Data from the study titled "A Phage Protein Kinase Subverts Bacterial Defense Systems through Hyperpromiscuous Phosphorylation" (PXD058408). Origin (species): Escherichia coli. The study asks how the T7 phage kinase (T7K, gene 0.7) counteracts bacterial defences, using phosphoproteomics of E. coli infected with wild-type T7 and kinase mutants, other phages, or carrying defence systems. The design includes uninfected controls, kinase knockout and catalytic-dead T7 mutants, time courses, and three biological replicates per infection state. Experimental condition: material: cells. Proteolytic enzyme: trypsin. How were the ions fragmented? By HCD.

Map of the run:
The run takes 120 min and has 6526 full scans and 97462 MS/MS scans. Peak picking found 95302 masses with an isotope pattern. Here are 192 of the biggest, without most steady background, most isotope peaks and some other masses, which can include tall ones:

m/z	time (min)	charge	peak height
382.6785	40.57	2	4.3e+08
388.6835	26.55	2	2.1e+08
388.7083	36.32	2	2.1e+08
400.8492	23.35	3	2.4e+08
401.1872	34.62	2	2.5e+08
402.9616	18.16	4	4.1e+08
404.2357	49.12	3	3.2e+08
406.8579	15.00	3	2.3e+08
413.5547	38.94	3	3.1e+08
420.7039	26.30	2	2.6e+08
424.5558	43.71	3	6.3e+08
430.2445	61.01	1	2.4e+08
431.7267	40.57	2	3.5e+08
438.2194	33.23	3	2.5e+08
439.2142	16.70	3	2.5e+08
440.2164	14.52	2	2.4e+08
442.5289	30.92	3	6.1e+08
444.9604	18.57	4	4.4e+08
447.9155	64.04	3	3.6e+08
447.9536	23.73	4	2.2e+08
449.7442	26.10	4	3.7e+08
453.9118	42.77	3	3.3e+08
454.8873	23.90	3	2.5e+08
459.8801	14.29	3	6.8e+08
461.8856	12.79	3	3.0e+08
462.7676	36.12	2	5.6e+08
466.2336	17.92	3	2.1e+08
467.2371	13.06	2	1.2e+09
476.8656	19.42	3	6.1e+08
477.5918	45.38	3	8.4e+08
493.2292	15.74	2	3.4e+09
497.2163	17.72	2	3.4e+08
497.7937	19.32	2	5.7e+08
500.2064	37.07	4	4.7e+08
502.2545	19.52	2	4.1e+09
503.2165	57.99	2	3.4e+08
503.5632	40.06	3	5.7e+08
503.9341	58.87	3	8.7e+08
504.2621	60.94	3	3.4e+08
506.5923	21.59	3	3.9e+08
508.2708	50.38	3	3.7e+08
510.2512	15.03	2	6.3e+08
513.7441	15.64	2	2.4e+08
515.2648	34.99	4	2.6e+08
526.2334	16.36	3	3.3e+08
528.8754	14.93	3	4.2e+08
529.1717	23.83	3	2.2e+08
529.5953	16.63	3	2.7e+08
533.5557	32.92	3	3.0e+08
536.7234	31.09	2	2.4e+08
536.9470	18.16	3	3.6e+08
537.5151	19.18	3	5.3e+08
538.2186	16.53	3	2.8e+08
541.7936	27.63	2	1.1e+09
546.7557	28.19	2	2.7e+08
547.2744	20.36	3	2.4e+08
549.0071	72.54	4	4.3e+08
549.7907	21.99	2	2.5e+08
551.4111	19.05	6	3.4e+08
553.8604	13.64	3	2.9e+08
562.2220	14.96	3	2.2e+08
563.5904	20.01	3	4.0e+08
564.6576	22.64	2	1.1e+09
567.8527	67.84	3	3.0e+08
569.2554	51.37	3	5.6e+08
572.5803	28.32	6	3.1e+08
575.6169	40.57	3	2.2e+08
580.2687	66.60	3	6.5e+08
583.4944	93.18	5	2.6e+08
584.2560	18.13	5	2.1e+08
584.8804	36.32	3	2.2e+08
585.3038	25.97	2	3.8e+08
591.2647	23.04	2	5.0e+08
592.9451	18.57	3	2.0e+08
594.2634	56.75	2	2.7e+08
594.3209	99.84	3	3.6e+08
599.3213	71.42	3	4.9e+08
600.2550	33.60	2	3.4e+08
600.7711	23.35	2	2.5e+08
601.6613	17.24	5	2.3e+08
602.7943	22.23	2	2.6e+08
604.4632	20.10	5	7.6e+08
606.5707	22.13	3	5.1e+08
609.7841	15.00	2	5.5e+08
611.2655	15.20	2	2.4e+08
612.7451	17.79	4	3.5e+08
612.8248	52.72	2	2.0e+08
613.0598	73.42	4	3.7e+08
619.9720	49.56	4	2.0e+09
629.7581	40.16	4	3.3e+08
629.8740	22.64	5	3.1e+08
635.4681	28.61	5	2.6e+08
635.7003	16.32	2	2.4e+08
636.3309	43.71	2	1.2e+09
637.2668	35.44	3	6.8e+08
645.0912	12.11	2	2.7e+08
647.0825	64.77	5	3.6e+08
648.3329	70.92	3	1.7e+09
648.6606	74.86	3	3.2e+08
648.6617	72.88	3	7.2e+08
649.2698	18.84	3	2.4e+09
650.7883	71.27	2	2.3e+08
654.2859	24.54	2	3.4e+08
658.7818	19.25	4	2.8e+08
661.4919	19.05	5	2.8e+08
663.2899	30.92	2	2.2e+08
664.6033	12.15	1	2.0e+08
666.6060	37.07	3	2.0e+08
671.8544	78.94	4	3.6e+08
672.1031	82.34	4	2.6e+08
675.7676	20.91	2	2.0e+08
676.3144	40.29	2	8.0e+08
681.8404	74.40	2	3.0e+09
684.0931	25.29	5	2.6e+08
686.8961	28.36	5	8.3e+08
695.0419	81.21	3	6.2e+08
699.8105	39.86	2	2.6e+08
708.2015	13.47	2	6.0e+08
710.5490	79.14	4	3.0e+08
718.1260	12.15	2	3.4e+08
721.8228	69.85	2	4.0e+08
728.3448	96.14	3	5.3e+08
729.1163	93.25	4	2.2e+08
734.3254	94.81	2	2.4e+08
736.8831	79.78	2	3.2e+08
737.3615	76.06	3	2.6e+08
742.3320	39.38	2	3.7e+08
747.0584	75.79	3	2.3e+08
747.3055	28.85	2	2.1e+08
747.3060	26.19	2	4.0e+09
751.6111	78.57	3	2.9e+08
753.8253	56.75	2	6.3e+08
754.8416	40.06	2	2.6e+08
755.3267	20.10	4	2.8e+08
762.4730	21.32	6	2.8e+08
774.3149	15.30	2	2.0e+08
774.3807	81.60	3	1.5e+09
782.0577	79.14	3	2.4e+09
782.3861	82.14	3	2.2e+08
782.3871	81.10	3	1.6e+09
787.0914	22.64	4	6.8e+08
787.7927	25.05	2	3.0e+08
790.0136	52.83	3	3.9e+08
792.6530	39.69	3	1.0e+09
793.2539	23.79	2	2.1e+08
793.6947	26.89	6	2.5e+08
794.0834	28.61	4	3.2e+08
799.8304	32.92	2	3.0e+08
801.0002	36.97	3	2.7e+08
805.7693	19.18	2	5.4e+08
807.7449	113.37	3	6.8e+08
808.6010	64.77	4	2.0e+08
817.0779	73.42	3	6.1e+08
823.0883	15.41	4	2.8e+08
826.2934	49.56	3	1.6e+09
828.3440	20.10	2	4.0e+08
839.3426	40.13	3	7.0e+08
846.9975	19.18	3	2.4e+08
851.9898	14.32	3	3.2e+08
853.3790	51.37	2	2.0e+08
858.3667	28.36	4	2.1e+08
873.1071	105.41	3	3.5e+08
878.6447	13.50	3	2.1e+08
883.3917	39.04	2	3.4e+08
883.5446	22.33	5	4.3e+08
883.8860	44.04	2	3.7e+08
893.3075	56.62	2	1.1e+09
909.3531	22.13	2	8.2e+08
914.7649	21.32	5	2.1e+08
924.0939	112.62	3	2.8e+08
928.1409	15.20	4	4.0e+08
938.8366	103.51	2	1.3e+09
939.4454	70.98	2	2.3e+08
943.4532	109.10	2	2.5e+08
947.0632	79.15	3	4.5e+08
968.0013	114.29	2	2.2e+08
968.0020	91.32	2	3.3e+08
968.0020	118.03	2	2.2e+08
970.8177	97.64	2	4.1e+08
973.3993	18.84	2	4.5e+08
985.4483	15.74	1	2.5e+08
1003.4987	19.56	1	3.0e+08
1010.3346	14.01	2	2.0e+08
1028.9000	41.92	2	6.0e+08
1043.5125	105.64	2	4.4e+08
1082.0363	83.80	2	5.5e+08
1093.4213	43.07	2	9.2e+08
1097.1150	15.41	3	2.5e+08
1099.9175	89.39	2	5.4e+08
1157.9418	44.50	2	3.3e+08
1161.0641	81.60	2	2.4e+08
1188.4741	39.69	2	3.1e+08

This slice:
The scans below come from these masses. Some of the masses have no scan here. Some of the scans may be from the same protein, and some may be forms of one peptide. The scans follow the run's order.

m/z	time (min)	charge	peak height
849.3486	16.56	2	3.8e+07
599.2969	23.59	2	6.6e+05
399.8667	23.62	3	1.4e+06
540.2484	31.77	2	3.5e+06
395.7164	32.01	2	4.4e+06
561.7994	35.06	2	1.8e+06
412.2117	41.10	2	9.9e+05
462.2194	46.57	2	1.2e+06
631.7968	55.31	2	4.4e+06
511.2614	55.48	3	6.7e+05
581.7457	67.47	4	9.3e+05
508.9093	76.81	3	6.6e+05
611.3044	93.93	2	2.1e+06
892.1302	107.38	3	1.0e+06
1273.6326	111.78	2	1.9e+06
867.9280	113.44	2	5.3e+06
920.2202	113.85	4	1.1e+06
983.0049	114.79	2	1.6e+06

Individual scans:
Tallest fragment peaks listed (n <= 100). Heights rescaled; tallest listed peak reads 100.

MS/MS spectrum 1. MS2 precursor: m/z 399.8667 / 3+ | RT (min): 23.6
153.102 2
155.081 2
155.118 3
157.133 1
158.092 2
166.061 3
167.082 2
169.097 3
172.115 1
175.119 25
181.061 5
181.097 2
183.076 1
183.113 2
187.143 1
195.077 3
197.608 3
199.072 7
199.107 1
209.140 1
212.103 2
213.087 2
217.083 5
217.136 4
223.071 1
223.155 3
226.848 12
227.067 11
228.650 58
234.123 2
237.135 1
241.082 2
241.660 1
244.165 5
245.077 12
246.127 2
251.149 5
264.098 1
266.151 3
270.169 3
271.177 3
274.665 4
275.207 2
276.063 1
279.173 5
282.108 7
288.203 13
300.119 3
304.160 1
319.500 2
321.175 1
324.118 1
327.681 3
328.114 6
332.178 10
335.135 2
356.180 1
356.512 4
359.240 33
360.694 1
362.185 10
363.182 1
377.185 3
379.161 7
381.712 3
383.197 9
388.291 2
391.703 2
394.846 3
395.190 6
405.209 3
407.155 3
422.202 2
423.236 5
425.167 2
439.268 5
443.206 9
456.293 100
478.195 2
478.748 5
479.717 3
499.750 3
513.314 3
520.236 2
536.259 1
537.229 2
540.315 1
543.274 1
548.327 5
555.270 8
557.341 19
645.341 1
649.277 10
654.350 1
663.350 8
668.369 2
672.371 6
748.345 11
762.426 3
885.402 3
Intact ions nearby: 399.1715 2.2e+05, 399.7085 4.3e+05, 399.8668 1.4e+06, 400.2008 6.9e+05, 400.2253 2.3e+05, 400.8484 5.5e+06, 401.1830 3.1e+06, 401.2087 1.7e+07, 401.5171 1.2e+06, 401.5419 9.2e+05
Ion assignments:
y1-NH3 158.09
y1 175.12
b2-NH3 183.08
y2 304.16
y3 405.21
y7++ 443.21
y8++ 499.75
y4 520.24
y9-NH3++ 555.27
y5 649.28
y6 748.35
y7 885.40
Leading candidate: AQIHVEDTER 90%
Source protein: Pyrimidine-specific ribonucleoside hydrolase RihA (rihA, Q8XBL8)

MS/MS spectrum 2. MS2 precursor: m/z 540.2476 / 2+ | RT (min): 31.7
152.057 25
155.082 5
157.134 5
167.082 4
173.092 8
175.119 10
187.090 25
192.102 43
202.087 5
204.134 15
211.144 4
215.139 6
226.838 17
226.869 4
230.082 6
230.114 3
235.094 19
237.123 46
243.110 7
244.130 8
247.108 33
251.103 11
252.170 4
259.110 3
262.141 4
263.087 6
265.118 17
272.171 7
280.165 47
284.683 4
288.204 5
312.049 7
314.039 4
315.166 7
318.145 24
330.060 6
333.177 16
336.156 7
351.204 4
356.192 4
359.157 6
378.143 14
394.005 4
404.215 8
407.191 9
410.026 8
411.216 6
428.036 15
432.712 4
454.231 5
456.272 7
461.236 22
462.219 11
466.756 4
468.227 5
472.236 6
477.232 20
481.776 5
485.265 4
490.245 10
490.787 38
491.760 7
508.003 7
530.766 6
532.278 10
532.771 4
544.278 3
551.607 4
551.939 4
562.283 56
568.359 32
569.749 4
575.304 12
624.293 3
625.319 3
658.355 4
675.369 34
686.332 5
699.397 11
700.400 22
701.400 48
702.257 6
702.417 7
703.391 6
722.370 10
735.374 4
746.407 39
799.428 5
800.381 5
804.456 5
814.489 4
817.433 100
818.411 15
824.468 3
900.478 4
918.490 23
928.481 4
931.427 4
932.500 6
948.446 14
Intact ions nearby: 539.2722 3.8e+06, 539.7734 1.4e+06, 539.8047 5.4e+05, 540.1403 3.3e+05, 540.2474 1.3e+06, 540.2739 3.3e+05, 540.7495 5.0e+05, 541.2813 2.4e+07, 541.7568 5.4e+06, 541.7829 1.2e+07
Ion assignments:
a2 235.09
y2-H2O 244.13
y2 262.14
b2 263.09
y3-H2O 315.17
y3 333.18
y4 462.22
y5 575.30
y6-NH3 686.33
y7-NH3 800.38
y8-NH3 931.43
y8 948.45
Leading candidate: MMNQIEADK 90%
Source protein: Biotin carboxyl carrier protein of acetyl-CoA carboxylase (accB, P0ABE0)

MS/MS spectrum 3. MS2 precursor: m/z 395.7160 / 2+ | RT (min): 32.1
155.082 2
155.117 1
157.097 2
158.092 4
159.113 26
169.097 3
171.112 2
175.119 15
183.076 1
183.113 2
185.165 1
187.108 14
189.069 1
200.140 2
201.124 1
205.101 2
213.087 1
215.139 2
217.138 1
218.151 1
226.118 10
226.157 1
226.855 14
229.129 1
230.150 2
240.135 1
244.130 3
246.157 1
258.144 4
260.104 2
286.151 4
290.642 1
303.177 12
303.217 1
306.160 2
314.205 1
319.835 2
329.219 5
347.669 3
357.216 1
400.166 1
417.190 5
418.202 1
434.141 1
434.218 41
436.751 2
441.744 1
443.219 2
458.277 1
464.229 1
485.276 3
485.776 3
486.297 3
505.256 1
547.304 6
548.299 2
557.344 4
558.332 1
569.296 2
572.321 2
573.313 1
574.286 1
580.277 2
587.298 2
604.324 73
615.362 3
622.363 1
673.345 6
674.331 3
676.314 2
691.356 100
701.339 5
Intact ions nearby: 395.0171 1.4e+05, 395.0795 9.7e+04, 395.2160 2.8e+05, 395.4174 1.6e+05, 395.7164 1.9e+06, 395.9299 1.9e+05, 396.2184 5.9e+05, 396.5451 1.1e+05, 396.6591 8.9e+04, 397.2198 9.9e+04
Ion assignments:
y1-NH3 158.09
a2 159.11
b2-H2O 169.10
int. GI 171.11
y1 175.12
b2 187.11
int. MG 189.07
b3-H2O 226.12
y2-NH3 229.13
int. SGI-H2O 240.14
b3 244.13
y2 246.16
int. SGI 258.14
int. MGA 260.10
y3-NH3 286.15
y3 303.18
a4 329.22
b4 357.22
y4-NH3 417.19
y4 434.22
y5 547.30
y6-NH3 587.30
y6 604.32
y7-H2O 673.35
y7-NH3 674.33
y7 691.36
Leading candidate: VSGIMGAR 99%
Source protein: RNA polymerase-associated protein RapA (rapA, P60241)

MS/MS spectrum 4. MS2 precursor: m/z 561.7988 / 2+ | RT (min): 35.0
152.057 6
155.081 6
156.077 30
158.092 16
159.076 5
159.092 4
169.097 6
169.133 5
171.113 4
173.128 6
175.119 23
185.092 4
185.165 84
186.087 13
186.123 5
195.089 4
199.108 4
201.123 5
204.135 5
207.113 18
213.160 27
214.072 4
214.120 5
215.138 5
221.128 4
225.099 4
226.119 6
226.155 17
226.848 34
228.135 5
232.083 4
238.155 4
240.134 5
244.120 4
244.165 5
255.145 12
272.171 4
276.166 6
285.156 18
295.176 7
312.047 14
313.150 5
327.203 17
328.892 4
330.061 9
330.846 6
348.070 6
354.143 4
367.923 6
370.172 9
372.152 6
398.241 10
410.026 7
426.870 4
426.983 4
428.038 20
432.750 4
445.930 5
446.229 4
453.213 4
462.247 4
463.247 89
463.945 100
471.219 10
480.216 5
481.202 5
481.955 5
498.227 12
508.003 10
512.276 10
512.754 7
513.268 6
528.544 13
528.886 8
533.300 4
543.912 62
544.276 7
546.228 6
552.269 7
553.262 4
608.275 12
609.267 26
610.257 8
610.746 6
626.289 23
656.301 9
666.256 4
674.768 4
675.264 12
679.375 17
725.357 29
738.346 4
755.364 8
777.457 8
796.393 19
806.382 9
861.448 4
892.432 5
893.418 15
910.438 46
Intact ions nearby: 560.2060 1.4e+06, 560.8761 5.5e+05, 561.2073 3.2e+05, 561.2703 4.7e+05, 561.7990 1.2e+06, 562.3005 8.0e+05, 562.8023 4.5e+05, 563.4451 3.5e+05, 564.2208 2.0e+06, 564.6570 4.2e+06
Ion assignments:
y1 156.08
a2 185.17
b2 213.16
y2 255.15
int. VNA 285.16
b3 327.20
y3 370.17
int. QQD 372.15
b4 398.24
int. VQQD 471.22
y4-H2O 480.22
y4-NH3 481.20
y4 498.23
y5-H2O 608.28
y5-NH3 609.27
y5 626.29
y6 725.36
y7 796.39
y8-H2O 892.43
y8-NH3 893.42
y8 910.44
Leading candidate: LVNAVQQDVH 99%
Source protein: RNA polymerase-associated protein RapA (rapA, P60241)

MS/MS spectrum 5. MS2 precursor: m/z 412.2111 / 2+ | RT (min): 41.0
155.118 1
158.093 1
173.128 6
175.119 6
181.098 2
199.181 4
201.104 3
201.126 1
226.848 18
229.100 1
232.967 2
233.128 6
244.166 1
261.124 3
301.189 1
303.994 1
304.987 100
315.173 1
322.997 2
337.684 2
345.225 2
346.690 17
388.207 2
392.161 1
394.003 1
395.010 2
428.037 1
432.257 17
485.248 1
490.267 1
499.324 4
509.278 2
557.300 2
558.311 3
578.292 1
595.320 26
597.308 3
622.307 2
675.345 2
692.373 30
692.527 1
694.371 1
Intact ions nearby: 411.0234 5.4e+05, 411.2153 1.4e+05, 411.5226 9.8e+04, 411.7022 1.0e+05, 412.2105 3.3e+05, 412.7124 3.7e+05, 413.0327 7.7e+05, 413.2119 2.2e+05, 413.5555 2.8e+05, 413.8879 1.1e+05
Ion assignments:
y1-NH3 158.09
y1 175.12
a2 201.10
b2 229.10
y6-H2O++ 337.68
y3 345.23
y6++ 346.69
b3 392.16
y4 432.26
y5-NH3 578.29
y5 595.32
y6-NH3 675.35
y6 692.37
Leading candidate: MPYSGLR 99%
Source protein: RNA polymerase-associated protein RapA (rapA, P60241)

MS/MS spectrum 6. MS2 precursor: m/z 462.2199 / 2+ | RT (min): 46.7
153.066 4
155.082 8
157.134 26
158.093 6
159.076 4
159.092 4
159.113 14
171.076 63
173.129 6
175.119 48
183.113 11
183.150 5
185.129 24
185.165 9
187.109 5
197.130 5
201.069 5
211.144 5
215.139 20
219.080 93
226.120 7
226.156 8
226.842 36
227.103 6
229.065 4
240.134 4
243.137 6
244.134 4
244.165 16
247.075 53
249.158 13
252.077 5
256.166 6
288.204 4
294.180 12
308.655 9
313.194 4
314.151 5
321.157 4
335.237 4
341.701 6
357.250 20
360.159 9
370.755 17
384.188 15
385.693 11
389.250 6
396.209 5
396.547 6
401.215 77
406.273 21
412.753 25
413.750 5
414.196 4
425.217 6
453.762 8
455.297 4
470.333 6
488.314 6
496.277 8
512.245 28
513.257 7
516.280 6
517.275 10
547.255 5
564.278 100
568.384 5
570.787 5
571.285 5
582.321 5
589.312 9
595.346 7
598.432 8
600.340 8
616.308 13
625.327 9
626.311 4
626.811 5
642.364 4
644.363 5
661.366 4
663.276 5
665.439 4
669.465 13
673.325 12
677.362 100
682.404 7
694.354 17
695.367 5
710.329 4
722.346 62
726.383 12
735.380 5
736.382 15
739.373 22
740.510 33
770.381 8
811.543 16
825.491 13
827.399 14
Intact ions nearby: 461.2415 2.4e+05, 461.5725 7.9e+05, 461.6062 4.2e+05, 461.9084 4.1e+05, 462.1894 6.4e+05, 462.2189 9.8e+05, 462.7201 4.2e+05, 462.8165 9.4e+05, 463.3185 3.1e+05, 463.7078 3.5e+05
Ion assignments:
y1-NH3 158.09
y1 175.12
a2 219.08
b2-H2O 229.07
b2 247.08
b3 360.16
y3-NH3 384.19
y3 401.22
y4-NH3 547.26
y4 564.28
y5 677.36
Leading candidate: DMLYPER 95%
Source protein: RNA polymerase-associated protein RapA (rapA, P60241)
Apparently also in the isolation window: LAAAKLPIK, 2+, precursor 462.82. Ions: b2 185.13, b3 256.17, y3 357.25, b5 455.30, y4 470.33, b6 568.38, y5 598.43, b7 665.44, y6 669.47, y8 811.54

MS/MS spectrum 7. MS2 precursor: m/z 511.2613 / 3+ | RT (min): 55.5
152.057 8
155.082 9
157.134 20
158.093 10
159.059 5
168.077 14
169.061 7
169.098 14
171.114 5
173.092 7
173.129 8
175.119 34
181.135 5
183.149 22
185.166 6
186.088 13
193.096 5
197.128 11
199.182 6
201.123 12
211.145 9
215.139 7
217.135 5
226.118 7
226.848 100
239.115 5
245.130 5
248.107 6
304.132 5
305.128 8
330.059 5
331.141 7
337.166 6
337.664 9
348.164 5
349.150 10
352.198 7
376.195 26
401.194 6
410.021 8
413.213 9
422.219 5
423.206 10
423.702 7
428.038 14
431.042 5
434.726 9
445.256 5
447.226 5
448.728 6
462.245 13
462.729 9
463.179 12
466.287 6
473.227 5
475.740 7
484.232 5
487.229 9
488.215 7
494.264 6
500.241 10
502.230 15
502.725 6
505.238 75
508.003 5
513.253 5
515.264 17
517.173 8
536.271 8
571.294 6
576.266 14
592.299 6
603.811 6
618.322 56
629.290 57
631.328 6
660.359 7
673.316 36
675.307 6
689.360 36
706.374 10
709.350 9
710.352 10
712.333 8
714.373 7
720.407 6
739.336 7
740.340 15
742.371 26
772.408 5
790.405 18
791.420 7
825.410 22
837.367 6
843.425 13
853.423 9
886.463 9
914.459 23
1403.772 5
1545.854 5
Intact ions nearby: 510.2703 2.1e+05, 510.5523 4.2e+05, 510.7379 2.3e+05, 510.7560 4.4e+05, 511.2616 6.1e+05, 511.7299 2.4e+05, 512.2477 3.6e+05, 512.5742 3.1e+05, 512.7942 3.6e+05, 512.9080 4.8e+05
Ion assignments:
y1-NH3 158.09
y1 175.12
y3 376.20
b7-H2O++ 413.21
b7++ 422.22
b8-H2O++ 448.73
y4-H2O 487.23
y4-NH3 488.22
b4 500.24
y4 505.24
y5 618.32
b5 629.29
y6 689.36
b6 742.37
y7 790.41
b7-H2O 825.41
b7 843.43
y8-NH3 886.46
b8 914.46
Leading candidate: IRDDELTAIESNR 99%
Source protein: RNA polymerase-associated protein RapA (rapA, P60241)

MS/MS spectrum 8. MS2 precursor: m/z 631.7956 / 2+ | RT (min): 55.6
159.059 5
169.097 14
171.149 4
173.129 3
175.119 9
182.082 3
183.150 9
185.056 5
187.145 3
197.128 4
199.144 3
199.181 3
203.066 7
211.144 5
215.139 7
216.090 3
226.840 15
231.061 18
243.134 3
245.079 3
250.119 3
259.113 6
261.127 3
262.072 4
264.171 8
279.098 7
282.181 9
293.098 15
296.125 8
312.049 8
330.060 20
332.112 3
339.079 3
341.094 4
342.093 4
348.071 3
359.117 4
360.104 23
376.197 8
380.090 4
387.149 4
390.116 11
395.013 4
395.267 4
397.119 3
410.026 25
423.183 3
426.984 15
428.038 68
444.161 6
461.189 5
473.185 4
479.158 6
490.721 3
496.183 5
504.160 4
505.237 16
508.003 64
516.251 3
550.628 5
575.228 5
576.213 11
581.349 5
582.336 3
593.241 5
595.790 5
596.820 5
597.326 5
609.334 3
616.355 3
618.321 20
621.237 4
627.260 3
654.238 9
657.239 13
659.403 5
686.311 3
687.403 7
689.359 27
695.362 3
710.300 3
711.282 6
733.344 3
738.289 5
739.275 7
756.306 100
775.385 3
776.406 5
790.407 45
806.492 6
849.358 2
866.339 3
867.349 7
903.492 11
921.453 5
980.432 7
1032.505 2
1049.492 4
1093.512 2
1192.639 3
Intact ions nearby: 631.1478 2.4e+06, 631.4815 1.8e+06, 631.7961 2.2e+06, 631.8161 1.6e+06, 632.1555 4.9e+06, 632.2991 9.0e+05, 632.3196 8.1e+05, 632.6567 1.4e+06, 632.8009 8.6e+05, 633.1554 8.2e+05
Against scan 7, the neutral mass is about 269.19 Da lighter. The peaks in common include scan 7's y1, y3, y4, y5, y6 and y7. Moved by the same mass: that scan's b4 to 231.06 (b2 here), b5 to 360.10 (b3 here), b6 to 473.19 (b4 here).
Ion assignments:
y1 175.12
a2 203.07
b2 231.06
a3 332.11
b3-H2O 342.09
b3 360.10
y3 376.20
b4 473.19
y4 505.24
y5 618.32
b6-H2O 627.26
y6 689.36
y7 790.41
y8 903.49
Leading candidate: DDELTAIESNR 99%
Source protein: RNA polymerase-associated protein RapA (rapA, P60241)

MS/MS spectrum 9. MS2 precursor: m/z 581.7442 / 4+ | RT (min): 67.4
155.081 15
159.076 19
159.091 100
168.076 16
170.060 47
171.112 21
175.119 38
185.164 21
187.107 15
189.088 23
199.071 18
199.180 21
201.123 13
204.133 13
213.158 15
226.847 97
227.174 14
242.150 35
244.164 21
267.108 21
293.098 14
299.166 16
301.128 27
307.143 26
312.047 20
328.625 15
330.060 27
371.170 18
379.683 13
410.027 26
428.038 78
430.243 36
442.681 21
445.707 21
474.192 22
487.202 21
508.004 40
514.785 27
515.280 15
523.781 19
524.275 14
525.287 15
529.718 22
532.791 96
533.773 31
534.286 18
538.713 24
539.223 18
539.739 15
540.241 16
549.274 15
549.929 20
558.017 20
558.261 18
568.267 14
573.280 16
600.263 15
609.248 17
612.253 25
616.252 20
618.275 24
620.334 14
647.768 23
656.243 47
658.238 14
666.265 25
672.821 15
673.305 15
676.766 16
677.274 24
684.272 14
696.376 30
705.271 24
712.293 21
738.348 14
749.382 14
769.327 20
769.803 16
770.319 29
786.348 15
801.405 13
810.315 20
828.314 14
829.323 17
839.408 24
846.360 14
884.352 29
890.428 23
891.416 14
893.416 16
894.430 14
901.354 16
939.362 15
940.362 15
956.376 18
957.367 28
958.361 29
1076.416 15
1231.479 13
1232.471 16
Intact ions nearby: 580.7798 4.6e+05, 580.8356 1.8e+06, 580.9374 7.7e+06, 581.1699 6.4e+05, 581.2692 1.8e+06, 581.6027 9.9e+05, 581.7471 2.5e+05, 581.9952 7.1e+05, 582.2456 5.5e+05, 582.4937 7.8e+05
Ion assignments:
W immonium 159.09
y1 175.12
y4 430.24
b3 487.20
y7-H2O++ 529.72
y7++ 538.71
b4 616.25
y9++ 676.77
y9++ iso1 677.27
y10++ 712.29
y11++ 769.80
b6 786.35
y13-NH3++ 846.36
y6 939.36
y6 iso1 940.36
y7 1076.42
Leading candidate: WYHEGLDAFEHTC(+305.07)PTGR 75%
Source protein: RNA polymerase-associated protein RapA (rapA, P60241), if the peptide is right

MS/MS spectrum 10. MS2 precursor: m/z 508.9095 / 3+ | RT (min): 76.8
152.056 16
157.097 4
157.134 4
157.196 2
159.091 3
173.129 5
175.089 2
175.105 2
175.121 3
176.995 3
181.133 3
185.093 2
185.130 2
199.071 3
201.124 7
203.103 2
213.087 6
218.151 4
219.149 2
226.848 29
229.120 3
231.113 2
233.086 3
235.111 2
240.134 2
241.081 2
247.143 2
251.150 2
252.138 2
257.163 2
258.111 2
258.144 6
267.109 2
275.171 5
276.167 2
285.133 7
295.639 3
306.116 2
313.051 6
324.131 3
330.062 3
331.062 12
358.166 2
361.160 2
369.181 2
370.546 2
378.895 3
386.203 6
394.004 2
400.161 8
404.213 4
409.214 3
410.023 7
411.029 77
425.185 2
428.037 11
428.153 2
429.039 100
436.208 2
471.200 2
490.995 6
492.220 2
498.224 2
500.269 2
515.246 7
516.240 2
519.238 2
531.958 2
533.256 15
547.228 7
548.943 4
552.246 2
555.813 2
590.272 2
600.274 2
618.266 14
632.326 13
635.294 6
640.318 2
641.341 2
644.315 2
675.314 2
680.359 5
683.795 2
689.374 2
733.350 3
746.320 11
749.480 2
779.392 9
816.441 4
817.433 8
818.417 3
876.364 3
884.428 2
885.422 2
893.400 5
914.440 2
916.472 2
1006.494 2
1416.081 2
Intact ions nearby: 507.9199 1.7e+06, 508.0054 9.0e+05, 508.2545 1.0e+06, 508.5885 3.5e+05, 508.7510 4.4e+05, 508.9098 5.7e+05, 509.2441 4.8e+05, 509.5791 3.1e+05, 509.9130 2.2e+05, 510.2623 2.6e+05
Ion assignments:
y2-H2O 257.16
y2-NH3 258.14
y2 275.17
b2 285.13
y3-H2O 386.20
b3 400.16
y3 404.21
int. HDFA 471.20
y4-H2O 515.25
a4 519.24
y4 533.26
b4 547.23
b9-H2O++ 552.25
a5 590.27
b5 618.27
y5 632.33
b6 746.32
y6 779.39
b7-NH3 876.36
b7 893.40
Leading candidate: FHDFAQFVEEQK 99%
Source protein: RNA polymerase-associated protein RapA (rapA, P60241)

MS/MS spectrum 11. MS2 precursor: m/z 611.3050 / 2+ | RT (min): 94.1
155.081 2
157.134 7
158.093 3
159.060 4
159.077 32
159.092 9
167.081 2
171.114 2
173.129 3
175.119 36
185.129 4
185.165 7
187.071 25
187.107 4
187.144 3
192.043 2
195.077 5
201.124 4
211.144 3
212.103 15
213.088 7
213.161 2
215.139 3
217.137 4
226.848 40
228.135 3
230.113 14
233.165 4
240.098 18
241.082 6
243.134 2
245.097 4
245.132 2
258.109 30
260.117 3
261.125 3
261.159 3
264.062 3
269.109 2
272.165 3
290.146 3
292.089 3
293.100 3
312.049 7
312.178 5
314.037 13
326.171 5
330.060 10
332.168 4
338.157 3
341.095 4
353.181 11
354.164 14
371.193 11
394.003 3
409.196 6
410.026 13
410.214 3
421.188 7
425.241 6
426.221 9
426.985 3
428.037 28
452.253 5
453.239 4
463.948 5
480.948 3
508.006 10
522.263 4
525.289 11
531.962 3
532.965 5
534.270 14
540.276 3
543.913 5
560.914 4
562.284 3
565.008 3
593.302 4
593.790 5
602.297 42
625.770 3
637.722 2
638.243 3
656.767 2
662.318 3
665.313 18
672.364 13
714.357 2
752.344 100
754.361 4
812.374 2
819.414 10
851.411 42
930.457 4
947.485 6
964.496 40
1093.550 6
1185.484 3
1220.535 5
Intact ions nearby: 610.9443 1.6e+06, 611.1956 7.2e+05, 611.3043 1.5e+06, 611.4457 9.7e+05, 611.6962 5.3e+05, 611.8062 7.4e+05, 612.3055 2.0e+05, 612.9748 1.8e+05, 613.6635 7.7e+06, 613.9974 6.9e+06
Ion assignments:
y1-NH3 158.09
y1 175.12
int. LV-CO 185.17
int. VS 187.11
int. LV 213.16
int. EL-CO 215.14
int. ML-CO 217.14
a2 230.11
b2-H2O 240.10
b2-NH3 241.08
int. EL 243.13
int. ML 245.13
b2 258.11
y2 290.15
b3-H2O 353.18
b3-NH3 354.16
b3 371.19
y3 421.19
b4-H2O 452.25
b4-NH3 453.24
y4 534.27
precursor-H2O++ 602.30
y5 665.31
y6 752.34
y7 851.41
y8 964.50
Leading candidate: QELVSMLMDR 99%
Source protein: RNA polymerase-associated protein RapA (rapA, P60241)

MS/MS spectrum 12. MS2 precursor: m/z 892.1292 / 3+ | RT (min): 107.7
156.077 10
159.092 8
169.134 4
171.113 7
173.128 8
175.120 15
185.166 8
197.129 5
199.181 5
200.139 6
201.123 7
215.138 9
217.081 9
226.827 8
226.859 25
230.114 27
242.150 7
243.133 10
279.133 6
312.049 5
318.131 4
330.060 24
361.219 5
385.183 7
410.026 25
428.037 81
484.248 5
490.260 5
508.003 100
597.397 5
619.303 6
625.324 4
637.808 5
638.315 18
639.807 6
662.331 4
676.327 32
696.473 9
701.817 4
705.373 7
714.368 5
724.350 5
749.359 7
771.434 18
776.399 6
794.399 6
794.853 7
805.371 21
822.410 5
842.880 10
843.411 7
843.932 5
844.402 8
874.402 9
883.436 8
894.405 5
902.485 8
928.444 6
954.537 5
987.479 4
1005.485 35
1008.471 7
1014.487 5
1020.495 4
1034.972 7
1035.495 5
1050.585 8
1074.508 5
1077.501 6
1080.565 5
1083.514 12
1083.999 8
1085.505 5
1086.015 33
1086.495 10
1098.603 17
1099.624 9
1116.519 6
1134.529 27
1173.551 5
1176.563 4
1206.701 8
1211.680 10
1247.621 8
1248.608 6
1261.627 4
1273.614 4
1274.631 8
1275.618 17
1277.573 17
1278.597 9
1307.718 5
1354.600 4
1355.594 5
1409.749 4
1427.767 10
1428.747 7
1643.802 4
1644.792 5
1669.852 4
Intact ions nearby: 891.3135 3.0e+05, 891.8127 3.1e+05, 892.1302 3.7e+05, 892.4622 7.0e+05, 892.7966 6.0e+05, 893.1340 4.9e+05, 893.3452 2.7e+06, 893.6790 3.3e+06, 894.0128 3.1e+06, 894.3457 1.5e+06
Ion assignments:
b3-H2O++ 169.13
y1 175.12
y3 361.22
y4 490.26
b5 597.40
y5 619.30
y6 676.33
b6 696.47
b13-H2O++ 705.37
y7 805.37
y8-H2O 874.40
b8 954.54
y9-H2O 987.48
y9 1005.49
b10 1098.60
y10-H2O 1116.52
y10 1134.53
b11 1211.68
y11 1247.62
b13-H2O 1409.75
b13 1427.77
Leading candidate: KLIELVEESGISELEISEGEESVR 99%
Source protein: Biotin carboxyl carrier protein of acetyl-CoA carboxylase (accB, P0ABE0)

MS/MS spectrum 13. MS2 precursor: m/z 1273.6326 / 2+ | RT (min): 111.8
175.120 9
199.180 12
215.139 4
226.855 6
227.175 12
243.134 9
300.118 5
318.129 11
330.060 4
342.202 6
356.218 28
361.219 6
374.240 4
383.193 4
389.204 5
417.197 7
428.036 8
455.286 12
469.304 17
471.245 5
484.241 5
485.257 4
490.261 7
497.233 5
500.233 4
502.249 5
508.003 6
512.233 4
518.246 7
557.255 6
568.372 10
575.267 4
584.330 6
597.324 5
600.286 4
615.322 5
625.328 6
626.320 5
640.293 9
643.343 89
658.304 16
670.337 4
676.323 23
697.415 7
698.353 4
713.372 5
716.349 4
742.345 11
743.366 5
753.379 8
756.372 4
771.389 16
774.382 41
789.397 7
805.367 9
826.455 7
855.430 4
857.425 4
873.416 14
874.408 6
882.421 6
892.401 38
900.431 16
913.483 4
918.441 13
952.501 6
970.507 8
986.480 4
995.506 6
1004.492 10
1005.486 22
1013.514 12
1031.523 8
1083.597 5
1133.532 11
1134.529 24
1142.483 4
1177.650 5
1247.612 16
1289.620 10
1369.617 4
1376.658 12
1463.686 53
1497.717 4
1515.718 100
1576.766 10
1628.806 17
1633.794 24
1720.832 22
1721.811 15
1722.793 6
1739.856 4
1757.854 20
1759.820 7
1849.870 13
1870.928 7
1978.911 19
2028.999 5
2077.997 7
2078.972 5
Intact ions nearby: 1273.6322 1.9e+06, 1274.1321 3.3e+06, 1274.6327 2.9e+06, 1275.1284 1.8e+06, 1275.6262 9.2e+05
Against scan 12, this peptide measures about 128.12 Da lighter. Shared peaks include scan 12's y1, y3, y4, y6, y7, y9, y10 and y11. Shifted by that mass: that scan's b6 to 568.37 (b5 here), b10 to 970.51 (b9 here).
Ion assignments:
y1 175.12
a2 199.18
b2 227.18
int. ELV 342.20
b3 356.22
y3 361.22
int. IELV 455.29
b4 469.30
int. ELVE 471.25
y4 490.26
b5 568.37
y6 676.32
b6 697.42
y7 805.37
b7 826.46
y8 892.40
b8 913.48
b9-H2O 952.50
b9 970.51
y9 1005.49
b10 1083.60
y10 1134.53
y11 1247.61
y12 1376.66
y13 1463.69
y14 1576.77
y15 1633.79
y16 1720.83
y17 1849.87
b17 1870.93
y18 1978.91
y19 2078.00
Leading candidate: LIELVEESGISELEISEGEESVR 90%
Source protein: Biotin carboxyl carrier protein of acetyl-CoA carboxylase (accB, P0ABE0)

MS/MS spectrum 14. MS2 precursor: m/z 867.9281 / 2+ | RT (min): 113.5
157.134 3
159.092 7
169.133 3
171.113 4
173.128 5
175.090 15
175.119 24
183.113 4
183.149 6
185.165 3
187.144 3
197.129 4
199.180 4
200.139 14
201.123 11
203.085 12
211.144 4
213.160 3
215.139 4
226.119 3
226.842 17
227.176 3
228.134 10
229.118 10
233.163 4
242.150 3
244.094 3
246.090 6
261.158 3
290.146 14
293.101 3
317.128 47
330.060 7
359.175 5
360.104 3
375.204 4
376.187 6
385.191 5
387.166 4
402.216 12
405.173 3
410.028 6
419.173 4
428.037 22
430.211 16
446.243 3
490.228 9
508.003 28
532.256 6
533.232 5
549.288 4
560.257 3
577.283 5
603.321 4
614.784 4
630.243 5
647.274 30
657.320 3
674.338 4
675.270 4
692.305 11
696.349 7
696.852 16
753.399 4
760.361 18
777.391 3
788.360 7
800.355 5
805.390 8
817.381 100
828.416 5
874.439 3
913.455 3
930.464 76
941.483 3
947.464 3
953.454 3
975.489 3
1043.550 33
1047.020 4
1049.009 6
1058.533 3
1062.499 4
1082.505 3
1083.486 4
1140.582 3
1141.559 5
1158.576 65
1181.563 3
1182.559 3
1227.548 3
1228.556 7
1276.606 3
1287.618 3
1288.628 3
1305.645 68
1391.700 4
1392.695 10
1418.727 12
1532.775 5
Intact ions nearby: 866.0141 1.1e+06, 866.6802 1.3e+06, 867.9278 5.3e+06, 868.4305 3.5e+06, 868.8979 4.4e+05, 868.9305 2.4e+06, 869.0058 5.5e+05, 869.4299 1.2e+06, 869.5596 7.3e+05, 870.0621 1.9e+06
Ion assignments:
int. IG 171.11
a2 175.09
y1 175.12
int. II-CO 199.18
int. NL-CO 200.14
int. DI-CO 201.12
b2 203.09
int. II 227.18
int. NL 228.13
int. DI 229.12
int. LF-CO 233.16
int. QD 244.09
int. MN 246.09
int. LF 261.16
y2 290.15
b3 317.13
int. MNL 359.18
int. NLF 375.20
int. LFD 376.19
y3-H2O 387.17
a4 402.22
y3 405.17
b4 430.21
int. NLFD 490.23
y4 533.23
a5 549.29
b5-NH3 560.26
b5 577.28
y5-NH3 630.24
y5 647.27
b6 692.31
y6 760.36
b7-NH3 788.36
y7-NH3 800.36
b7 805.39
y7 817.38
y8 930.46
b9 975.49
y9 1043.55
y10-NH3 1141.56
y10 1158.58
y11-NH3 1288.63
y11 1305.65
y12 1418.73
y13 1532.78
Leading candidate: AMNLFDIIGINQDDR 99%
Source protein: RNA polymerase-associated protein RapA (rapA, P60241)

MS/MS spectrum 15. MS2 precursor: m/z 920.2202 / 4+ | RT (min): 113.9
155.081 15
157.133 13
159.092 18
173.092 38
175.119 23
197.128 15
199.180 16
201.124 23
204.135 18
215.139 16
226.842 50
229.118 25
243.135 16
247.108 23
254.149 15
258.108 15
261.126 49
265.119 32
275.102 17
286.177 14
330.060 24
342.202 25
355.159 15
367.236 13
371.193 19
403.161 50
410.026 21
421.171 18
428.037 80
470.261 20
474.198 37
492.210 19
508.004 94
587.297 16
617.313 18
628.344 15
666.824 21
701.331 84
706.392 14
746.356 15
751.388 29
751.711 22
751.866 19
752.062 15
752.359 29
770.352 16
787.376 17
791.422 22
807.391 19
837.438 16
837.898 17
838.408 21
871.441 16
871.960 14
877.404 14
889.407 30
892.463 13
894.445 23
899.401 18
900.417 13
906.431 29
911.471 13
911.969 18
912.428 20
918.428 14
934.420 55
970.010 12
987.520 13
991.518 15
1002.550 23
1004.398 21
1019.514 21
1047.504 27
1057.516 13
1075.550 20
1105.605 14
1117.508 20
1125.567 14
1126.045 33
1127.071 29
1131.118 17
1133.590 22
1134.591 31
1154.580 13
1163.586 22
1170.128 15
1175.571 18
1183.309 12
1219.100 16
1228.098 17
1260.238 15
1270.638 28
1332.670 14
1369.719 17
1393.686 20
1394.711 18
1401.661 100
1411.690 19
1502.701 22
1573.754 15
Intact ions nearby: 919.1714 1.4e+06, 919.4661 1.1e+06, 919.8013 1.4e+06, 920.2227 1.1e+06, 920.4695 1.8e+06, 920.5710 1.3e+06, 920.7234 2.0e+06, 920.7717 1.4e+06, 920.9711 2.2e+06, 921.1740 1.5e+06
Ion assignments:
y1 175.12
int. VPG 254.15
a2 265.12
b2-H2O 275.10
int. LTA 286.18
int. PEQ 355.16
int. PGVL 367.24
b3-H2O 403.16
b3 421.17
b4-H2O 474.20
b4 492.21
y5 617.31
y12++ 701.33
y6 746.36
y13++ 751.87
y14++ 787.38
y15++ 837.90
y7 877.40
y16++ 894.45
y8 934.42
b18++ 1002.55
y9 1047.50
y21-NH3++ 1125.57
b10 1175.57
b12-H2O 1393.69
y12 1401.66
b12 1411.69
y13 1502.70
y14 1573.75
Leading candidate: EYQAIEQLAEHVPGVLLLTATPEQLGMESHFAR 90%
Source protein: RNA polymerase-associated protein RapA (rapA, P60241)
Apparently also in the isolation window: GAEIVVHMGIDTVALEGK, 2+, precursor 919.99. Ions: y2 204.14, b3 258.11, b4 371.19, b5 470.26, b7 706.39, y11 1133.59, y13 1369.72

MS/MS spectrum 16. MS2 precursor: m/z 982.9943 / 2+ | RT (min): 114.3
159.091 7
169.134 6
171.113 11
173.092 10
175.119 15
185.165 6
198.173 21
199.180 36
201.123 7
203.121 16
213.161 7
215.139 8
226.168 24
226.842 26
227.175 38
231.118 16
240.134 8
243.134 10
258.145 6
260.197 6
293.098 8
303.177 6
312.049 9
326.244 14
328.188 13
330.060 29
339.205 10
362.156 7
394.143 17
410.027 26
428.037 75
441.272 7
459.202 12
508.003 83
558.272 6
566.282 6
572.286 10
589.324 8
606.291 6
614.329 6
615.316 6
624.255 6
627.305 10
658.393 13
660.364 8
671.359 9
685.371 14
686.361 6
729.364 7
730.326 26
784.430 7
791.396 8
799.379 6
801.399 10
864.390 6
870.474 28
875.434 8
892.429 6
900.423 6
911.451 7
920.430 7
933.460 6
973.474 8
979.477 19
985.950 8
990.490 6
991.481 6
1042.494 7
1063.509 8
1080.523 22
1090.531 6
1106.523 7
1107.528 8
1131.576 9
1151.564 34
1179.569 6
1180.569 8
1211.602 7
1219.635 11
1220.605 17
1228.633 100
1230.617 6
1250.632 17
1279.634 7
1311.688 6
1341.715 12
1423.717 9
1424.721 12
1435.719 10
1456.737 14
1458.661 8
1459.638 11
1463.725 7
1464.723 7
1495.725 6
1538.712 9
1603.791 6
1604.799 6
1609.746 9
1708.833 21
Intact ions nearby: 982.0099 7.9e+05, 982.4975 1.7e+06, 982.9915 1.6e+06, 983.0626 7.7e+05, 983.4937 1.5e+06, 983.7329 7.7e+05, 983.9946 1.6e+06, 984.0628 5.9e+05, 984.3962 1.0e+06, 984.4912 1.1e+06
Ion assignments:
y1 175.12
a2 203.12
b2 231.12
y2 303.18
b3 362.16
b5 624.26
y5 658.39
y11++ 671.36
y7 870.47
y9 1131.58
y10-NH3 1211.60
y10 1228.63
y11 1341.72
y12 1456.74
y13 1603.79
y13 iso1 1604.80
Leading candidate: MVMFDLPFNPDLLEQR 90%
Source protein: RNA polymerase-associated protein RapA (rapA, P60241)

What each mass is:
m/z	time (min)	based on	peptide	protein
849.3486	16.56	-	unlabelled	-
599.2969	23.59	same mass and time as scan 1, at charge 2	AQIHVEDTER	rihA
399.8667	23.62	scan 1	AQIHVEDTER	rihA
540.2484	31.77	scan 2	MMNQIEADK	accB
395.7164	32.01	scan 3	VSGIMGAR	rapA
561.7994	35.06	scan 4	LVNAVQQDVH	rapA
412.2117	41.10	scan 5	MPYSGLR	rapA
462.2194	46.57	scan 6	DMLYPER	rapA
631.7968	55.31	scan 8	DDELTAIESNR	rapA
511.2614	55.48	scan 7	IRDDELTAIESNR	rapA
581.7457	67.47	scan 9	WYHEGLDAFEHTC(+305.07)PTGR (uncertain)	rapA, if the peptide is right
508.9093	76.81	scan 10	FHDFAQFVEEQK	rapA
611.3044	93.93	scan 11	QELVSMLMDR	rapA
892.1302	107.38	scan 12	KLIELVEESGISELEISEGEESVR	accB
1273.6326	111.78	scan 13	LIELVEESGISELEISEGEESVR	accB
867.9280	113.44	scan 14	AMNLFDIIGINQDDR	rapA
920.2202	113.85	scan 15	EYQAIEQLAEHVPGVLLLTATPEQLGMESHFAR	rapA
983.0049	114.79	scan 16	MVMFDLPFNPDLLEQR	rapA

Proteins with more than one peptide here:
- Scans 2, 12 and 13: 3 peptides of Biotin carboxyl carrier protein of acetyl-CoA carboxylase (accB, P0ABE0). These scans cover residues 8-31 and 123-131 of its 156 residues.
- Scans 3, 4, 5, 6, 7, 8, 10, 11, 14, 15 and 16: 11 peptides of RNA polymerase-associated protein RapA (rapA, P60241). These scans cover residues 142-148, 295-327, 336-347, 401-410, 450-457, 466-472, 578-593, 719-733, 876-885 and 931-943 of its 968 residues. Scan 9 may belong here too.